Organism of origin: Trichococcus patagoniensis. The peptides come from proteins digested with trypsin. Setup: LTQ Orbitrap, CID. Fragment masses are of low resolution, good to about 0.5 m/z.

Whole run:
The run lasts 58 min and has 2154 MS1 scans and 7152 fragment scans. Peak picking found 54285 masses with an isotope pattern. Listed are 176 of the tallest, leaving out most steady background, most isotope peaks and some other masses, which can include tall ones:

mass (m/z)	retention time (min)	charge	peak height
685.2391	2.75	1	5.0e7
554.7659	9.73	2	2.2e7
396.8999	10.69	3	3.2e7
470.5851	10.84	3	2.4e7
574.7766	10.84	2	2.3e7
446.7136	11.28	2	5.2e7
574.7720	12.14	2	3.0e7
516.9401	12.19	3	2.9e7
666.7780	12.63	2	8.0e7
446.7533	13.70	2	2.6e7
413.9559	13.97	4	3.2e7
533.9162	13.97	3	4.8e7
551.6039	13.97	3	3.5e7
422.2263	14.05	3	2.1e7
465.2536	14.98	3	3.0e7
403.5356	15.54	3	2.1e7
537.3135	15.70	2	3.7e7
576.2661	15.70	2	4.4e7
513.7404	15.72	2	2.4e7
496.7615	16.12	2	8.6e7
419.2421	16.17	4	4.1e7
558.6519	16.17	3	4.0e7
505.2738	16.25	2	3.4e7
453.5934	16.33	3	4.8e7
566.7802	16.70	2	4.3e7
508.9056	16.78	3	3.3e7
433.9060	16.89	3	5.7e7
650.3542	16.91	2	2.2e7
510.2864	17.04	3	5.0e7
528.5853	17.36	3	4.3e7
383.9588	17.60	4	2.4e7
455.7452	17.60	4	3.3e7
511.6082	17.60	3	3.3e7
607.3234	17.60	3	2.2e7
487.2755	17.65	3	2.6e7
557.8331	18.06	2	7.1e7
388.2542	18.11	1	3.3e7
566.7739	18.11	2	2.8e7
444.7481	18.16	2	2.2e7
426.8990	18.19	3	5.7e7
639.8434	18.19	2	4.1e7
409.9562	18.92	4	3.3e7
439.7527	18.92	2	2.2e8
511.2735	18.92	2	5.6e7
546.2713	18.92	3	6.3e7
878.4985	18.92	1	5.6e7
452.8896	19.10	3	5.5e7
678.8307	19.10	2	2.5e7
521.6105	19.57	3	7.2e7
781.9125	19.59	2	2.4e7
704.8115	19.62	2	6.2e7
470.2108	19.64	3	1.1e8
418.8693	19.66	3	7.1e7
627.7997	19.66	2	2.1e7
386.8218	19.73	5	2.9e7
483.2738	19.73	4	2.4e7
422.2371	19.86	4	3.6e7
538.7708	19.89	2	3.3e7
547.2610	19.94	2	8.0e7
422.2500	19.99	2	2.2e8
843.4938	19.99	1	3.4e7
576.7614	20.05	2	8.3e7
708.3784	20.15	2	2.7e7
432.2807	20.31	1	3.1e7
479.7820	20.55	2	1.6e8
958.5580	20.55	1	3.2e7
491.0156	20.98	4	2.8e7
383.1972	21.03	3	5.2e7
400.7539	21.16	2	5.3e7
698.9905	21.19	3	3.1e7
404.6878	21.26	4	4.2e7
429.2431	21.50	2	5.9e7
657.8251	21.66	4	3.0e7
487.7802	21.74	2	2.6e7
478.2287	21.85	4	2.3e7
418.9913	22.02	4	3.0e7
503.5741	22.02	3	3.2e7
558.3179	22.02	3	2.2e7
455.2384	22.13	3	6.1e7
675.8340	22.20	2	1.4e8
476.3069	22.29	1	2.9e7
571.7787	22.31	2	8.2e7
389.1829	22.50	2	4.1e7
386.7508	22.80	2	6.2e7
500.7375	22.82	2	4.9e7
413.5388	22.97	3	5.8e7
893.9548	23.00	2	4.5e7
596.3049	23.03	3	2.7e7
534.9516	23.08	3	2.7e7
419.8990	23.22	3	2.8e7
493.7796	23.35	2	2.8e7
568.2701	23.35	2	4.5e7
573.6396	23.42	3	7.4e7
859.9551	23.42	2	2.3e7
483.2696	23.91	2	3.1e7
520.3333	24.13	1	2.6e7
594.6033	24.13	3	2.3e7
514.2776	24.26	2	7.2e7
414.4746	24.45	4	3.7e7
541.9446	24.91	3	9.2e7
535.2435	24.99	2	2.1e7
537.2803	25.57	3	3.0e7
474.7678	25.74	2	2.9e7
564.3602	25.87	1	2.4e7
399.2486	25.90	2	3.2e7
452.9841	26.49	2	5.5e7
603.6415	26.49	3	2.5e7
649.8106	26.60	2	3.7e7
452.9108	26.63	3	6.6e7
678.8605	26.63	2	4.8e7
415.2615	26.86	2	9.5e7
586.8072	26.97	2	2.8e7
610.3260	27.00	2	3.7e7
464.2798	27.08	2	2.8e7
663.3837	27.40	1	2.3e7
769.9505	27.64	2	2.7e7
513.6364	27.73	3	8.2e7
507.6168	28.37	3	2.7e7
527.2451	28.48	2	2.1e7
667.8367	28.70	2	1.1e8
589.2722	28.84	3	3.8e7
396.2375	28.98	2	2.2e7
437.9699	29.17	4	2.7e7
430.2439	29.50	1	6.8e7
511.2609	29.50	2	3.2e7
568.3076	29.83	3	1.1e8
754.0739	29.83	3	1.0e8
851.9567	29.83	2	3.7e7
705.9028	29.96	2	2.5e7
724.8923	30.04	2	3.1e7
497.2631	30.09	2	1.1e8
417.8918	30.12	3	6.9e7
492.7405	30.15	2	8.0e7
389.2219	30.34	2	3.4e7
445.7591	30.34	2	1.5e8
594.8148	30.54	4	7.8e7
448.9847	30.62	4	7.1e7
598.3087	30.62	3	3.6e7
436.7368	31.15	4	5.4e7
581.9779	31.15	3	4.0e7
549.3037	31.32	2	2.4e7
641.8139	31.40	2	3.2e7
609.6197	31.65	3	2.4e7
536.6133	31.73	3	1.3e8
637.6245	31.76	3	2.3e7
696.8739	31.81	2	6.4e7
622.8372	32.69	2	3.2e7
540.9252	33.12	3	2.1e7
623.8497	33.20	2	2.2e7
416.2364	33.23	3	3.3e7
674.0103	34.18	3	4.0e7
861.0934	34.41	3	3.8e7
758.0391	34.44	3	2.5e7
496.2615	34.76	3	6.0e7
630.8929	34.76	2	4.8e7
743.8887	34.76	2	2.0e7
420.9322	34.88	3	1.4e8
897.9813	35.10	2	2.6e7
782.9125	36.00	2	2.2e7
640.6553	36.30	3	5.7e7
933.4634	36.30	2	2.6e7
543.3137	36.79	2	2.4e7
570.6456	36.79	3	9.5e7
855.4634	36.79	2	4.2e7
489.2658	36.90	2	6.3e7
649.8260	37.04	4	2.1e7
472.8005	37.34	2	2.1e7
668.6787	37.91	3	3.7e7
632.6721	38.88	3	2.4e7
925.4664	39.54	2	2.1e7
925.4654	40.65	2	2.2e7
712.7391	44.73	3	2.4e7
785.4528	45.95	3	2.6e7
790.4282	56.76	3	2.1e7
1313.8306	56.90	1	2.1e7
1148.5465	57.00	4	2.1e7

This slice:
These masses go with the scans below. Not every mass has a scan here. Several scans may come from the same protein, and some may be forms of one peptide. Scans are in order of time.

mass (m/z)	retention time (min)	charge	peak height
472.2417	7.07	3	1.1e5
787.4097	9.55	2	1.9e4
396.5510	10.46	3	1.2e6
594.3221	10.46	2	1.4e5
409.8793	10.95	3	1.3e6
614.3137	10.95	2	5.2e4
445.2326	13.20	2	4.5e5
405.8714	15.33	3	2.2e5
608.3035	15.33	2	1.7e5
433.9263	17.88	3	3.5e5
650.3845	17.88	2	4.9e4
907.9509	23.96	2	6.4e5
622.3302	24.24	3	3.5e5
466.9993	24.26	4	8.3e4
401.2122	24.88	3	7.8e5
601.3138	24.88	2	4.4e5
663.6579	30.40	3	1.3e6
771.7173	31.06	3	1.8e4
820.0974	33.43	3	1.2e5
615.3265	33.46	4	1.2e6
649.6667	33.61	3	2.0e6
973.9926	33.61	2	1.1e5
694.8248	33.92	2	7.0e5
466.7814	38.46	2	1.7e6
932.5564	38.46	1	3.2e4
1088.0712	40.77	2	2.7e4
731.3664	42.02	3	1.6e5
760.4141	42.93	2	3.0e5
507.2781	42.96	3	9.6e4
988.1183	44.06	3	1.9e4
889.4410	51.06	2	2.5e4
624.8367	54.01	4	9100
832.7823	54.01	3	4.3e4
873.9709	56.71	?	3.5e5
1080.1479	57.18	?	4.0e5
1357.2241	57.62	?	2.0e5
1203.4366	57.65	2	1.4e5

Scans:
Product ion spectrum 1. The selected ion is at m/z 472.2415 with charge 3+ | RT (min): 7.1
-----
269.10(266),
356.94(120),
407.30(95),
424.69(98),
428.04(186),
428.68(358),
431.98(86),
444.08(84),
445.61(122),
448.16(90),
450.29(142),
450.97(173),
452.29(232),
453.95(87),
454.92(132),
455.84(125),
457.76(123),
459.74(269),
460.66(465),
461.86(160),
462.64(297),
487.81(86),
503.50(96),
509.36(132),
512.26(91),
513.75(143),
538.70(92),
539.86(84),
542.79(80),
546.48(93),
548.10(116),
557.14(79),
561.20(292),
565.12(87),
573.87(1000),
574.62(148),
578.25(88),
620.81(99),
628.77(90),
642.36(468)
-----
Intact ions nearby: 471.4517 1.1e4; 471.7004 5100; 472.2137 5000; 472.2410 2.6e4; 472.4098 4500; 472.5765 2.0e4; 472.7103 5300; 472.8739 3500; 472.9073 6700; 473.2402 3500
Leading candidate: MHKDLTKEQER
Confidence in the match: very high, 99%
Other possibilities: n/a
Ion assignments: {"y4": 561.20, "y7²⁺": 452.29, "y9²⁺": 573.87, "y10²⁺": 642.36, "y10³⁺": 428.68, "b2": 269.10, "b4": 512.26, "b7²⁺": 428.04, "b10²⁺": 620.81}

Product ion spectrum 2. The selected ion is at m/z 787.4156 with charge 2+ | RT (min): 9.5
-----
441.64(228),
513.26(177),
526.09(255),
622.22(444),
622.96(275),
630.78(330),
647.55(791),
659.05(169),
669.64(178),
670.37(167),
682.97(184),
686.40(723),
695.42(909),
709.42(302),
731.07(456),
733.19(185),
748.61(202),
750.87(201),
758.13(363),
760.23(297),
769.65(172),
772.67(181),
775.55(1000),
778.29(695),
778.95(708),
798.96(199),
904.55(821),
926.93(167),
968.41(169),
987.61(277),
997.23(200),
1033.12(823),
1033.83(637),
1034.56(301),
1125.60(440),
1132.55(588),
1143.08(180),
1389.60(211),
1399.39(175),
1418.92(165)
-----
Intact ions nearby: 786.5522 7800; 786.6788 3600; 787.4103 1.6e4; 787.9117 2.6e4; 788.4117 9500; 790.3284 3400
Leading candidate: LAEQVEEKSEKQR
Confidence in the match: very high, 99%
Other possibilities: n/a
Ion assignments: {"y5": 647.55, "y6": 775.55, "y7": 904.55, "y8": 1033.83, "y9": 1132.55, "y10²⁺": 630.78, "y11": 1389.60, "y11²⁺": 695.42, "y12²⁺": 731.07, "b6": 670.37, "b10-H2O": 1125.60, "a5": 513.26, "parent-H2O²⁺": 778.29}

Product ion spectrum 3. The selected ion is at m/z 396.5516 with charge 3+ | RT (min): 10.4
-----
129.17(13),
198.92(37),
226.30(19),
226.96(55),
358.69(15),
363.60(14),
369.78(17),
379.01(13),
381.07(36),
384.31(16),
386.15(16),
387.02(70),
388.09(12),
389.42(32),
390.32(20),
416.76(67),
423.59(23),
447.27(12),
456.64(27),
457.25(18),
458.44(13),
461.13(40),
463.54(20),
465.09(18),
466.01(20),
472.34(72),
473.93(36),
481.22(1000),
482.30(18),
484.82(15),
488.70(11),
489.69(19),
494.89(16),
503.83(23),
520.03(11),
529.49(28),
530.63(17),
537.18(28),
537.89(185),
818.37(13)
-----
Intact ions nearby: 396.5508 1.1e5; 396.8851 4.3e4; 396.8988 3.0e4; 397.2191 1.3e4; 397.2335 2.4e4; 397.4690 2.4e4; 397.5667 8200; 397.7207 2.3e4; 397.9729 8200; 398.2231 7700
Leading candidate: LLESAQENRK
Confidence in the match: high, 90%
Other possibilities: n/a
Ion assignments: {"y7²⁺": 416.76, "y8²⁺": 481.22, "y9²⁺": 537.89, "y8-H2O²⁺": 472.34}

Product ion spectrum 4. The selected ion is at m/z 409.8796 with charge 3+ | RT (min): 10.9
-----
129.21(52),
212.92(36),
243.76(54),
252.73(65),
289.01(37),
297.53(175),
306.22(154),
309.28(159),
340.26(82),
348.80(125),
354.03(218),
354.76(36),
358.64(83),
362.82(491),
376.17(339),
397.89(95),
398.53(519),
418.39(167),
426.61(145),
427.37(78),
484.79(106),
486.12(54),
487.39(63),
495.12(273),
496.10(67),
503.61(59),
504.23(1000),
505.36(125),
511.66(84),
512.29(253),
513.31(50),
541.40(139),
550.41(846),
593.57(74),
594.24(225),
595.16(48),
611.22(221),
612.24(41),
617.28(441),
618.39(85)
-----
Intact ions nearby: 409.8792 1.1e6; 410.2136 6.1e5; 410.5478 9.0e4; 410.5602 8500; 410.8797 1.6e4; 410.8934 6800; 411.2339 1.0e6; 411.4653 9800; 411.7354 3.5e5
Leading candidate: KMDHVLQSNR
Confidence in the match: very high, 99%
Other possibilities: n/a
Ion assignments: {"y2": 289.01, "y3": 376.17, "y4": 504.23, "y4²⁺": 252.73, "y5": 617.28, "y5²⁺": 309.28, "y6²⁺": 358.64, "y8²⁺": 484.79, "y9²⁺": 550.41, "b4": 512.29, "b5": 611.22, "b5²⁺": 306.22, "b6²⁺": 362.82, "b7²⁺": 426.61, "y9-H2O²⁺": 541.40, "b4-NH3": 495.12, "b5-NH3": 594.24, "b4-NH3 iso1": 496.10, "y4 iso1": 505.36, "b4 iso1": 513.31, "b5-NH3 iso1": 595.16, "b5 iso1": 612.24, "y5 iso1": 618.39}

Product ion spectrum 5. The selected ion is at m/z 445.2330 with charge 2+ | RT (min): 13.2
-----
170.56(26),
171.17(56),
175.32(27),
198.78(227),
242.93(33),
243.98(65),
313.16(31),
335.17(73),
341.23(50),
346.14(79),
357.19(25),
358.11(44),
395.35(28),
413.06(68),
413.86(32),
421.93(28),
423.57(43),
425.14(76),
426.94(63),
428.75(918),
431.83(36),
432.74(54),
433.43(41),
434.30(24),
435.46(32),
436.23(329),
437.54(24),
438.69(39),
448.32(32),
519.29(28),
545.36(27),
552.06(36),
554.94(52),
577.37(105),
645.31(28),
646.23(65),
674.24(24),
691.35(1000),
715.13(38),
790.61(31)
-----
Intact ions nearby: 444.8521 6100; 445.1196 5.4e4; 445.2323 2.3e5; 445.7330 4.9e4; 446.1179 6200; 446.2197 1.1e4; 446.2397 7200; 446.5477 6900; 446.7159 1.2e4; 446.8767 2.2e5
Leading candidate: VVNEIC(cam)R
Confidence in the match: very high, 99%
Other possibilities: n/a
Ion assignments: {"y2": 335.17, "y3": 448.32, "y4": 577.37, "y5": 691.35, "b2": 198.78, "b3": 313.16, "b6": 715.13, "y5-NH3": 674.24, "b4-NH3": 425.14, "a2": 171.17, "parent-H2O²⁺": 436.23}

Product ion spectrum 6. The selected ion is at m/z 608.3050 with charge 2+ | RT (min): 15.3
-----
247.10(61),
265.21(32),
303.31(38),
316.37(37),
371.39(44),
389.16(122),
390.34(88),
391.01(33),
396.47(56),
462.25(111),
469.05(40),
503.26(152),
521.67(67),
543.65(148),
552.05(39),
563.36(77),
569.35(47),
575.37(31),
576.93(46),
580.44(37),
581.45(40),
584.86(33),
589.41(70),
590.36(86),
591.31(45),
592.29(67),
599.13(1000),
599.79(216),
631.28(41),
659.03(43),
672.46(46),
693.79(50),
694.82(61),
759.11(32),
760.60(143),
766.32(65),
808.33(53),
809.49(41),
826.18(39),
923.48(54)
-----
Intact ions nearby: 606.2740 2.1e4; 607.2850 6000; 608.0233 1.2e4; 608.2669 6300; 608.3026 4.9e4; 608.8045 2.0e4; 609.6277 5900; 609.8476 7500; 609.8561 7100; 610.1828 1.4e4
Leading candidate: EYYEKISQR
Confidence in the match: very high, 99%
Other possibilities: n/a
Ion assignments: {"y2": 303.31, "y4": 503.26, "y5²⁺": 316.37, "y6": 760.60, "y7": 923.48, "y7²⁺": 462.25, "y8²⁺": 543.65, "b6-H2O": 808.33, "a2": 265.21, "parent-H2O²⁺": 599.13}

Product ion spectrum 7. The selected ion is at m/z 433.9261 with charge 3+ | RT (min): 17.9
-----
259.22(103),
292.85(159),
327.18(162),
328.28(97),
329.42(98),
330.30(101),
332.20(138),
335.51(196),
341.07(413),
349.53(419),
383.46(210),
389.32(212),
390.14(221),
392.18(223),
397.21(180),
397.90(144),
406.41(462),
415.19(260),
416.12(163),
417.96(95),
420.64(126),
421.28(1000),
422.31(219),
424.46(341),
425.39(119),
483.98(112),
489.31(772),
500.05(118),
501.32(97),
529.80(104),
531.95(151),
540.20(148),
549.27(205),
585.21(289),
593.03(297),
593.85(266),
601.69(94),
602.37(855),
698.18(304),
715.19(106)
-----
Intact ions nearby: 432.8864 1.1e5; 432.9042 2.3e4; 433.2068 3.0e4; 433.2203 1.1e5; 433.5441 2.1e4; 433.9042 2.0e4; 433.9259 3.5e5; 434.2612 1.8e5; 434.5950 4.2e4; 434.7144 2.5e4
Leading candidate: IKSQQLLVNEK
Confidence in the match: very high, 99%
Other possibilities: n/a
Ion assignments: {"y3": 390.14, "y4": 489.31, "y5": 602.37, "y9²⁺": 529.80, "b6": 698.18, "b6²⁺": 349.53, "b7²⁺": 406.41}

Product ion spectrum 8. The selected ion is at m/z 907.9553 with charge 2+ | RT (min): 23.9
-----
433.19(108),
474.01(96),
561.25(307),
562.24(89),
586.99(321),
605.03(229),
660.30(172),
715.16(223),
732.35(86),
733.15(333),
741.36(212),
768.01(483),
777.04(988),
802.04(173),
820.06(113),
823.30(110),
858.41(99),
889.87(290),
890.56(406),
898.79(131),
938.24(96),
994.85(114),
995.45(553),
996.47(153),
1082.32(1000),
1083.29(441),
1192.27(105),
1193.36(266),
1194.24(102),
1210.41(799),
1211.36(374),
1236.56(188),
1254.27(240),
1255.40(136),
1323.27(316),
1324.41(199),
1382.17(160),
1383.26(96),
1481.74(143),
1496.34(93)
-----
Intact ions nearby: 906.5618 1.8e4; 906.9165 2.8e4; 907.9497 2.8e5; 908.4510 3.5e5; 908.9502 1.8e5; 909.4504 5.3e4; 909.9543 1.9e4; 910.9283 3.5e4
Leading candidate: unassigned

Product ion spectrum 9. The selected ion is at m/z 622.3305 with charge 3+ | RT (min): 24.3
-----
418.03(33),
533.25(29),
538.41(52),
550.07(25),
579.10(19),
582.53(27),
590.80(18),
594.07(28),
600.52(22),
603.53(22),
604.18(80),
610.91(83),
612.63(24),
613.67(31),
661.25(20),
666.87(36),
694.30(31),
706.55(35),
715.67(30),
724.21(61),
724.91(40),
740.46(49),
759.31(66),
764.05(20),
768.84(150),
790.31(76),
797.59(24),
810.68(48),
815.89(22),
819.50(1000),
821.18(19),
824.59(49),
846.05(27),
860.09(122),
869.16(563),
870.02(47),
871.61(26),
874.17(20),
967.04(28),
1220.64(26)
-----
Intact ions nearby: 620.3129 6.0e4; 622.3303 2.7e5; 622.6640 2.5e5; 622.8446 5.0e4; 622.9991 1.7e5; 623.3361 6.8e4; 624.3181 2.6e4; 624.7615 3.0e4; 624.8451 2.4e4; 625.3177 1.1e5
Leading candidate: KVTGFSLRADQEDSLAK
Confidence in the match: very high, 99%
Other possibilities: n/a
Ion assignments: {"y7": 790.31, "y13²⁺": 740.46, "y14²⁺": 768.84, "y15²⁺": 819.50, "y16²⁺": 869.16, "b10²⁺": 538.41, "b13²⁺": 724.21, "b15²⁺": 824.59, "b16²⁺ or y16-H2O²⁺": 860.09}

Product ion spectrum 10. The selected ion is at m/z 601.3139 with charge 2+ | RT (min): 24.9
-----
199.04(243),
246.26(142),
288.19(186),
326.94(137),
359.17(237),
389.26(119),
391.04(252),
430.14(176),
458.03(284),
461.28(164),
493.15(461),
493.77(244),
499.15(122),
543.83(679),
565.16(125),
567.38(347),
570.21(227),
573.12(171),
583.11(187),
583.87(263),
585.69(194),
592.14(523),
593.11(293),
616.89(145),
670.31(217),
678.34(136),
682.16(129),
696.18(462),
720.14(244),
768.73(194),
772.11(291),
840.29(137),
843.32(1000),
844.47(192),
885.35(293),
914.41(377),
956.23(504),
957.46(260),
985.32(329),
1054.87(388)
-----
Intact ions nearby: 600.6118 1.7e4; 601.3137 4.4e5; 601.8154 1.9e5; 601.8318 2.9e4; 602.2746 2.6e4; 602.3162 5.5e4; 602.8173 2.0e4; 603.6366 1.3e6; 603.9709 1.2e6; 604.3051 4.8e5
Leading candidate: DTAAFEHIAVK
Confidence in the match: very high, 99%
Other possibilities: n/a
Ion assignments: {"y2": 246.26, "y4": 430.14, "y5": 567.38, "y6": 696.18, "y7": 843.32, "y8": 914.41, "y9": 985.32, "y9²⁺": 493.15, "y10²⁺": 543.83, "b3": 288.19, "b4": 359.17, "b7": 772.11, "b8": 885.35, "b9": 956.23, "y6-H2O": 678.34, "b2-H2O": 199.04, "parent-H2O²⁺": 592.14, "y7 iso1": 844.47}

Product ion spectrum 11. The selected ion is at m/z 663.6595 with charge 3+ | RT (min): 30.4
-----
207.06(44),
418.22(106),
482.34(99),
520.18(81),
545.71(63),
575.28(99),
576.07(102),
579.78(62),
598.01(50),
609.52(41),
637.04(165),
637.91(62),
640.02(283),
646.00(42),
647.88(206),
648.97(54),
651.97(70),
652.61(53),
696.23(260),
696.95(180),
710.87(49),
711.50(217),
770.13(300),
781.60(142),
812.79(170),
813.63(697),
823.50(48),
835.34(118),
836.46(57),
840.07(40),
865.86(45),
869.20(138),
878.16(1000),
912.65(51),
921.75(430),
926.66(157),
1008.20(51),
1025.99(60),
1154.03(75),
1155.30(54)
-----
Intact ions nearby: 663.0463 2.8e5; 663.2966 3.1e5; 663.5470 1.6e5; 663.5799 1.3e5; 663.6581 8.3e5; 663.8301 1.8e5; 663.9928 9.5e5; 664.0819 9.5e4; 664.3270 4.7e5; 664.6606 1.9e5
Leading candidate: FSESFIEGEKPEGTYIR
Confidence in the match: very high, 99%
Other possibilities: n/a
Ion assignments: {"y5": 609.52, "y7": 835.34, "y7²⁺": 418.22, "y8²⁺": 482.34, "y10²⁺": 575.28, "y11²⁺": 640.02, "y12²⁺": 696.23, "y14²⁺": 813.63, "y15²⁺": 878.16, "y16²⁺": 921.75, "b6": 711.50, "y15-H2O²⁺": 869.20, "y16-H2O²⁺": 912.65, "a2": 207.06, "y13²⁺ or b14²⁺": 770.13, "y7 iso1": 836.46}

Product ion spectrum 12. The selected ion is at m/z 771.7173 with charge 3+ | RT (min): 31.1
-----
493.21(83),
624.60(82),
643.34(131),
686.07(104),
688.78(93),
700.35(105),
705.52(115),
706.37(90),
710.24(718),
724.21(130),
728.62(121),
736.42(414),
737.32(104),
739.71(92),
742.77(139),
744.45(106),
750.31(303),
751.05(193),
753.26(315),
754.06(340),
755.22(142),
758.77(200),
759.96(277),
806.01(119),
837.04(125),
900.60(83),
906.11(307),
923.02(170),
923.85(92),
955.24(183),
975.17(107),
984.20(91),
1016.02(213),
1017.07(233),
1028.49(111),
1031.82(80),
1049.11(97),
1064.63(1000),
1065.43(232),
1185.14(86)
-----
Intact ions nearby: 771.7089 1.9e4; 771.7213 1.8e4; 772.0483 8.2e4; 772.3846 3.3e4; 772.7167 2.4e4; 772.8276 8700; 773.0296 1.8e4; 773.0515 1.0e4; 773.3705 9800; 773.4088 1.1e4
Leading candidate: GKPWVEKEM(ox)IAM(ox)SDLDLYR
Confidence in the match: high, 90%
Other possibilities: n/a
Ion assignments: {"y8": 1028.49, "y16²⁺": 1016.02, "y17²⁺": 1064.63, "y17³⁺": 710.24, "b11²⁺": 643.34, "y15²⁺ or b16-H2O²⁺": 923.02}

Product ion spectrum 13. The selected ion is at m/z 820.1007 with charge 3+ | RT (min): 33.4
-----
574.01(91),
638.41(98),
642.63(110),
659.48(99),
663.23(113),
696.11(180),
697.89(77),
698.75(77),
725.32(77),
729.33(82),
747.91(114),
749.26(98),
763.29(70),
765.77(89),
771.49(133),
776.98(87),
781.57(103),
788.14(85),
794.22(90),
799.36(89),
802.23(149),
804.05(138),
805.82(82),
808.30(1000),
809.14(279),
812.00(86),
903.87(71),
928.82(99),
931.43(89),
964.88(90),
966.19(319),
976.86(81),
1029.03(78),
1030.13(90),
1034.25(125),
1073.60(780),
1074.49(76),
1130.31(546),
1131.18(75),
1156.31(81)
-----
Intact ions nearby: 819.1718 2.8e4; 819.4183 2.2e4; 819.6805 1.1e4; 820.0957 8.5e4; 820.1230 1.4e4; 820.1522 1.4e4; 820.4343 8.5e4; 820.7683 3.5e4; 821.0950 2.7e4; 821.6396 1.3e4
Leading candidate: QAISQADQLIDETKNSVEKVNK
Confidence in the match: high, 90%
Other possibilities: n/a
Ion assignments: {"y10²⁺": 574.01, "y11²⁺": 638.41, "y12²⁺": 696.11, "y17²⁺": 966.19, "y18²⁺": 1030.13, "y19²⁺": 1073.60, "y20²⁺": 1130.31}

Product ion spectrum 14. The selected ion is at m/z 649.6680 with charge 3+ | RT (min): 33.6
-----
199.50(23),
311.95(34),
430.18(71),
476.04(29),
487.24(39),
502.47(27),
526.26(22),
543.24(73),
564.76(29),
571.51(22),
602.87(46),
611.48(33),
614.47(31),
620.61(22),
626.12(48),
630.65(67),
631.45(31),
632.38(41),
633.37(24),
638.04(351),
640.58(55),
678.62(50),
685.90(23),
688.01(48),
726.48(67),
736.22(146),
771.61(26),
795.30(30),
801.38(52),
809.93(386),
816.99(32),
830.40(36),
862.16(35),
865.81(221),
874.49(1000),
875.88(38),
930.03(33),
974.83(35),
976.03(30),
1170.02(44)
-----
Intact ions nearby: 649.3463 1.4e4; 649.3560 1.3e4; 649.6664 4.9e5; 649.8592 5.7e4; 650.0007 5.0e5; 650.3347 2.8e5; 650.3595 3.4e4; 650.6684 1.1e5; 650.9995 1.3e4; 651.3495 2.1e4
Leading candidate: AQEFEEQLLKENEALR
Confidence in the match: very high, 99%
Other possibilities: n/a
Ion assignments: {"y9²⁺": 543.24, "y12²⁺": 736.22, "y13²⁺": 809.93, "y14²⁺": 874.49, "b4": 476.04, "b14²⁺": 830.40, "y14-H2O²⁺ or y14-NH3²⁺": 865.81}

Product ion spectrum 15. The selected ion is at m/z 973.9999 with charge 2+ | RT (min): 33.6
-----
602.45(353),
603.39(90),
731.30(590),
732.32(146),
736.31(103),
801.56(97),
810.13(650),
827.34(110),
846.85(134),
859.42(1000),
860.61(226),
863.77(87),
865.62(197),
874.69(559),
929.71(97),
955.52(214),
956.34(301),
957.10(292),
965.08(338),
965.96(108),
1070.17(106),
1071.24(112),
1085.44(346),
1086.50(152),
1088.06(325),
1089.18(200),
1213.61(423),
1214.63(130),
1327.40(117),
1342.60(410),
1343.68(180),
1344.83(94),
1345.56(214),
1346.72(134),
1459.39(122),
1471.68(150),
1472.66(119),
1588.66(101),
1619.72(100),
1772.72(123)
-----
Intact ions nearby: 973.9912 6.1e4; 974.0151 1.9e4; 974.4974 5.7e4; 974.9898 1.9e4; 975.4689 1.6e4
Same neutral mass as scan 14, at another charge and at about the same time. The peaks in common include scan 14's y12²⁺, y13²⁺ and y14²⁺.
Leading candidate: AQEFEEQLLKENEALR
Confidence in the match: very high, 99%
Other possibilities: n/a
Ion assignments: {"y6": 731.30, "y7": 859.42, "y9": 1085.44, "y10": 1213.61, "y11": 1342.60, "y12": 1471.68, "y12²⁺": 736.31, "y13²⁺": 810.13, "y14²⁺": 874.69, "b11": 1345.56, "b13": 1588.66, "b15": 1772.72, "y8-NH3": 955.52, "parent-H2O²⁺": 965.08, "y6 iso1": 732.32, "y7 iso1": 860.61, "y9 iso1": 1086.50, "y10 iso1": 1214.63, "y11 iso1": 1343.68, "b11 iso1": 1346.72, "y12 iso1": 1472.66}

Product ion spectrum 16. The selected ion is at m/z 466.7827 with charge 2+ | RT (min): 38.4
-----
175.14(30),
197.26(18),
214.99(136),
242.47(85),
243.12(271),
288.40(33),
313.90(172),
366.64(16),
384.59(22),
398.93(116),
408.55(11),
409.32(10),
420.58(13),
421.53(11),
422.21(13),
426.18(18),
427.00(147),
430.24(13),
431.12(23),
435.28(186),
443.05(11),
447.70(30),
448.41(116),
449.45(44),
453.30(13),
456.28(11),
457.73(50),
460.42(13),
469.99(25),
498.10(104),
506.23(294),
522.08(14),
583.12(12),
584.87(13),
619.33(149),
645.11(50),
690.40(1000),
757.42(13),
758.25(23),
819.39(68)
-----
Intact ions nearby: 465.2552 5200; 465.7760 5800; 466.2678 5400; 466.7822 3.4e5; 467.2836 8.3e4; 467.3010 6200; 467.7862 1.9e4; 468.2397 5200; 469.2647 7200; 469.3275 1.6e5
Leading candidate: IEALAFIR
Confidence in the match: very high, 99%
Other possibilities: n/a
Ion assignments: {"y1": 175.14, "y3": 435.28, "y4": 506.23, "y5": 619.33, "y6": 690.40, "y7": 819.39, "b2": 243.12, "b3": 313.90, "b4": 427.00, "b5": 498.10, "b6": 645.11, "b7": 758.25, "a2": 214.99, "parent-H2O²⁺": 457.73}

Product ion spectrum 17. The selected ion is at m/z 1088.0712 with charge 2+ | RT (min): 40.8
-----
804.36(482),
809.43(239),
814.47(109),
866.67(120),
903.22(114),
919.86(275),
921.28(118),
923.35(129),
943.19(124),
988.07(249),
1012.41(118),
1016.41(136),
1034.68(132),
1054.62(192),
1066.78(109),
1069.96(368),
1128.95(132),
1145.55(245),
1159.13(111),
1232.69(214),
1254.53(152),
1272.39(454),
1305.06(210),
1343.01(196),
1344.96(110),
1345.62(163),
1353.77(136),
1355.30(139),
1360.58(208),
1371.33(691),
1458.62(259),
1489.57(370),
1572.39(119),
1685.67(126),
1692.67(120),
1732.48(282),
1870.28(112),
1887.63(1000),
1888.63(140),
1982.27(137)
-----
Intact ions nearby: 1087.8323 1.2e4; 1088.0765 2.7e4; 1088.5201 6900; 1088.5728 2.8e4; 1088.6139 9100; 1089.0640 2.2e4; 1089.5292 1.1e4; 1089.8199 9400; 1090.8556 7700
Leading candidate: LSEIDKEQSELVSNLSDLR
Confidence in the match: very high, 99%
Other possibilities: n/a
Ion assignments: {"y7": 804.36, "y8": 903.22, "y9": 1016.41, "y10": 1145.55, "y11": 1232.69, "y12": 1360.58, "y13": 1489.57, "y14²⁺": 809.43, "y15": 1732.48, "y15²⁺": 866.67, "y16²⁺": 923.35, "y17²⁺": 988.07, "b8": 943.19, "b11": 1272.39, "b12": 1371.33, "b13": 1458.62, "b14": 1572.39, "b15": 1685.67, "b17": 1887.63, "b9-H2O": 1012.41, "b11-H2O": 1254.53, "b17 iso1": 1888.63}

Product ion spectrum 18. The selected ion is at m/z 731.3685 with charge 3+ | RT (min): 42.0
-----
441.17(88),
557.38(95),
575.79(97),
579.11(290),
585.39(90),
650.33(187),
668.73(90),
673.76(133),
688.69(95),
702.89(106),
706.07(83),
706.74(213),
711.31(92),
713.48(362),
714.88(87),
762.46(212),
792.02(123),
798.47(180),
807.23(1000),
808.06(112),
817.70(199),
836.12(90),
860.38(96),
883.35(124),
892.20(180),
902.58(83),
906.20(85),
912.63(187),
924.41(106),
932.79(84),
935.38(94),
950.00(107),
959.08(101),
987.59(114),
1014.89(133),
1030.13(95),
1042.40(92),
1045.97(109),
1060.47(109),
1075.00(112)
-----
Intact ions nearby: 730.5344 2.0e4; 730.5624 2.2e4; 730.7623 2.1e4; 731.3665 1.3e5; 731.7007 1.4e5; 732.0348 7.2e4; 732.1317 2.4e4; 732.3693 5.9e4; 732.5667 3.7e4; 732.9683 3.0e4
Leading candidate: NAEDAERISQELSVAGIDFK
Confidence in the match: high, 90%
Other possibilities: n/a
Ion assignments: {"y5": 579.11, "y6": 650.33, "b15²⁺": 807.23, "b16²⁺": 836.12, "b18²⁺": 950.00, "b13-H2O²⁺": 713.48}

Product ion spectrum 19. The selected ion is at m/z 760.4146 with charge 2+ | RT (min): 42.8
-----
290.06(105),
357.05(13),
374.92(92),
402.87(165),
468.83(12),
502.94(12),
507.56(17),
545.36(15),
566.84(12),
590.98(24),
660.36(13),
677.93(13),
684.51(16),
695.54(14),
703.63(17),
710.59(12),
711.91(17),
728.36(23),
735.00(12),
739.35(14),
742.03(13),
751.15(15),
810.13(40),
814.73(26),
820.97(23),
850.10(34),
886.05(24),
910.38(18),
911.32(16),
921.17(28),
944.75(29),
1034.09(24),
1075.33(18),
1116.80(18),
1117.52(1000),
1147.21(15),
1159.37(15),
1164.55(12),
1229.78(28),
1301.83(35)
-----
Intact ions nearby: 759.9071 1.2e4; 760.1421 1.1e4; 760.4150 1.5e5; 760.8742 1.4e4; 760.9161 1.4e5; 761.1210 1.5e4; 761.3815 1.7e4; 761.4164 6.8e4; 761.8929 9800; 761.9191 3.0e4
Leading candidate: AM(ox)AIPVADNLFTLK
Confidence in the match: very high, 99%
Other possibilities: n/a
Ion assignments: {"y7": 850.10, "y8": 921.17, "y10": 1117.52, "b3": 290.06, "b4": 402.87, "a4": 374.92}

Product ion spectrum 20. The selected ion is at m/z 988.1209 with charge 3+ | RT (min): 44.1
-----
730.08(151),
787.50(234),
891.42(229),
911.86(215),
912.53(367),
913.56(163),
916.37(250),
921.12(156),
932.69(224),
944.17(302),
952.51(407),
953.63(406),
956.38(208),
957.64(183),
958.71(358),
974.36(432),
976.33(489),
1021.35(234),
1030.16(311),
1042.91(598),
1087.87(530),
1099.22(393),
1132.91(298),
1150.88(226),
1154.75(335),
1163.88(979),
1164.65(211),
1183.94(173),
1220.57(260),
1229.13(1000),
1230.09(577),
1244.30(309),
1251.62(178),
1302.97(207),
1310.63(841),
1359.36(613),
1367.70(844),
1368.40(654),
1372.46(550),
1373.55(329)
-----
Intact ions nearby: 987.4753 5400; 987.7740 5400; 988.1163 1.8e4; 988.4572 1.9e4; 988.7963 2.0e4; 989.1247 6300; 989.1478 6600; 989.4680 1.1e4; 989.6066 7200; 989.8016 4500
Leading candidate: NLNYMELDFTKFNSLTNEGDHMEAK with an M+1 precursor
Confidence in the match: moderate, 75%
Other possibilities: N(deam)LNYMELDFTKFNSLTNEGDHMEAK (very low, 5%); anything else (very low, 20%)
A deamidated peptide is hard to tell from a heavier isotope of the unmodified one.
Ion assignments under the best match: {"y6": 730.08, "y9": 1030.16, "y11": 1244.30, "y18²⁺": 1042.91, "y19²⁺": 1099.22, "y20²⁺": 1163.88, "y21²⁺": 1229.13, "y22²⁺": 1310.63, "y23²⁺": 1367.70, "b18²⁺": 1087.87, "b23²⁺": 1372.46, "y16²⁺ or y23³⁺": 911.86, "y8 or b15²⁺": 916.37}

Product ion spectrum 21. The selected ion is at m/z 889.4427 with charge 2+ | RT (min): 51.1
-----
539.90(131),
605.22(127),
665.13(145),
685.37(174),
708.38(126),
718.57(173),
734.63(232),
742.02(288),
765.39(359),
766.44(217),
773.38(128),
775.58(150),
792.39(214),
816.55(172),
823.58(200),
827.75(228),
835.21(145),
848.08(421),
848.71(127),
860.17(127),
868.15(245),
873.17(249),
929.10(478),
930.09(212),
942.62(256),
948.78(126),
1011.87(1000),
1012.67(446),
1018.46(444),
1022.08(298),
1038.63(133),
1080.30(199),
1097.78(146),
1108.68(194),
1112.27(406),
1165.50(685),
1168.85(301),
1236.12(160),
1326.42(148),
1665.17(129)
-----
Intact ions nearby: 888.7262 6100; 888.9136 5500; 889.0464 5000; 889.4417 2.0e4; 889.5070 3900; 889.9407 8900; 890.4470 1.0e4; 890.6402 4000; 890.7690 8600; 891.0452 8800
Leading candidate: LLSLDAFGLNEDEWR
Confidence in the match: very high, 99%
Other possibilities: n/a
Ion assignments: {"y4": 605.22, "y6": 848.08, "y8": 1018.46, "y9": 1165.50}

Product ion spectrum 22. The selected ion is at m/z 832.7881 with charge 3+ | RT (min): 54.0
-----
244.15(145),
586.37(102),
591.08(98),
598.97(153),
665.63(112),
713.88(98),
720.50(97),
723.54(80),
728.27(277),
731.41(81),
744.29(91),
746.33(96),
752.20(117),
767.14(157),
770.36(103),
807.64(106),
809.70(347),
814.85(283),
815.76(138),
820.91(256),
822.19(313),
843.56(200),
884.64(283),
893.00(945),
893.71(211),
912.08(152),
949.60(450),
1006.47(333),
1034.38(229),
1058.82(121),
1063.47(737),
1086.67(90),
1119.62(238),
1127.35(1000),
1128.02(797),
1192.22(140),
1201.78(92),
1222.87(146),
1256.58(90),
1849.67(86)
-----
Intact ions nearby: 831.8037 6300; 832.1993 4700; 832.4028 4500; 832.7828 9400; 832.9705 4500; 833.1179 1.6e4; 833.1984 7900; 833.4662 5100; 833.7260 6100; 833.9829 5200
Leading candidate: IEQDLLVMEEVVEKIPQLNEK
Confidence in the match: high, 90%
Other possibilities: n/a
Ion assignments: {"y6": 728.27, "y12²⁺": 713.88, "y14²⁺": 843.56, "y15²⁺": 893.00, "y16²⁺": 949.60, "y17²⁺": 1006.47, "y18²⁺": 1063.47, "y19²⁺": 1127.35, "y19³⁺": 752.20, "y20²⁺": 1192.22}

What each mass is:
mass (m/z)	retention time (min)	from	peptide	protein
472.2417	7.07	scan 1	MHKDLTKEQER	DNA helicase-2/ATP-dependent DNA helicase PcrA (A0A2T5IHK1)
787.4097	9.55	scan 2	LAEQVEEKSEKQR	DNA helicase-2/ATP-dependent DNA helicase PcrA (A0A2T5IHK1)
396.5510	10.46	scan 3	LLESAQENRK	ezrA
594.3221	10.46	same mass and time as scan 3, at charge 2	LLESAQENRK	ezrA
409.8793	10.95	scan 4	KMDHVLQSNR	ezrA
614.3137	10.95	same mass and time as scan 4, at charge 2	KMDHVLQSNR	ezrA
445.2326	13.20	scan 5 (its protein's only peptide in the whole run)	VVNEIC(cam)R	ATP-dependent DNA helicase RecG (A0A2T5IAG6) (rests on one peptide)
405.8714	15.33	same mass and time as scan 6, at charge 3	EYYEKISQR	ezrA
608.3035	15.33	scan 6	EYYEKISQR	ezrA
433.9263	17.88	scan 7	IKSQQLLVNEK	V/A-type H+-transporting ATPase subunit I (A0A2T5IRF8)
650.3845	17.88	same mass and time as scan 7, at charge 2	IKSQQLLVNEK	V/A-type H+-transporting ATPase subunit I (A0A2T5IRF8)
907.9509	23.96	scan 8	not assigned	-
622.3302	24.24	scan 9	KVTGFSLRADQEDSLAK	DNA helicase-2/ATP-dependent DNA helicase PcrA (A0A2T5IHK1)
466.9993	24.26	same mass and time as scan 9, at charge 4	KVTGFSLRADQEDSLAK	DNA helicase-2/ATP-dependent DNA helicase PcrA (A0A2T5IHK1)
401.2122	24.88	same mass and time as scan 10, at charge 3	DTAAFEHIAVK	V/A-type H+-transporting ATPase subunit I (A0A2T5IRF8)
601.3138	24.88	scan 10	DTAAFEHIAVK	V/A-type H+-transporting ATPase subunit I (A0A2T5IRF8)
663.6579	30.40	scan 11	FSESFIEGEKPEGTYIR	DNA helicase-2/ATP-dependent DNA helicase PcrA (A0A2T5IHK1)
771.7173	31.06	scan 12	GKPWVEKEM(ox)IAM(ox)SDLDLYR	DNA helicase-2/ATP-dependent DNA helicase PcrA (A0A2T5IHK1)
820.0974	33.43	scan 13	QAISQADQLIDETKNSVEKVNK	ezrA
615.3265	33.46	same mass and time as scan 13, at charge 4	QAISQADQLIDETKNSVEKVNK	ezrA
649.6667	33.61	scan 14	AQEFEEQLLKENEALR	ezrA
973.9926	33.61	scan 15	AQEFEEQLLKENEALR	ezrA
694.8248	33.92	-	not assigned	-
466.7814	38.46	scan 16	IEALAFIR	DNA helicase-2/ATP-dependent DNA helicase PcrA (A0A2T5IHK1)
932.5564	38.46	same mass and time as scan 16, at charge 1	IEALAFIR	DNA helicase-2/ATP-dependent DNA helicase PcrA (A0A2T5IHK1)
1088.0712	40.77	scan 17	LSEIDKEQSELVSNLSDLR	ezrA
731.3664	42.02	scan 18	NAEDAERISQELSVAGIDFK	DNA helicase-2/ATP-dependent DNA helicase PcrA (A0A2T5IHK1)
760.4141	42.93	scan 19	AM(ox)AIPVADNLFTLK	ezrA
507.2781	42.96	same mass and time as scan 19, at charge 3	AM(ox)AIPVADNLFTLK	ezrA
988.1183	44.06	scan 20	NLNYMELDFTKFNSLTNEGDHMEAK with an M+1 precursor (uncertain)	ezrA, if the peptide is right
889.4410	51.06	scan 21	LLSLDAFGLNEDEWR	DNA helicase-2/ATP-dependent DNA helicase PcrA (A0A2T5IHK1)
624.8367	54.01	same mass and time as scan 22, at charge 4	IEQDLLVMEEVVEKIPQLNEK	ezrA
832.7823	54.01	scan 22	IEQDLLVMEEVVEKIPQLNEK	ezrA
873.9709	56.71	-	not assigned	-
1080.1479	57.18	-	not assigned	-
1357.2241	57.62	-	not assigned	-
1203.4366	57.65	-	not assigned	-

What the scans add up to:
- Scans 1, 2, 9, 11, 12, 16, 18 and 21: 8 peptides of DNA helicase-2/ATP-dependent DNA helicase PcrA (C8U37_11446, A0A2T5IHK1). These scans cover residues 1-11, 26-38, 293-309, 390-408, 439-446, 461-475, 589-605 and 645-664 of its 747 residues.
- Scans 3, 4, 6, 13, 14, 15, 17, 19 and 22: 8 peptides of Septation ring formation regulator EzrA (ezrA, A0A2T5IR57). These scans cover residues 42-55, 106-127, 132-141, 204-224, 319-328, 351-366 and 384-411 of its 572 residues. Scan 20 may belong here too.
- Scans 7 and 10: 2 peptides of V/A-type H+-transporting ATPase subunit I (C8U37_101249, A0A2T5IRF8). These scans cover residues 152-162 and 279-289 of its 654 residues.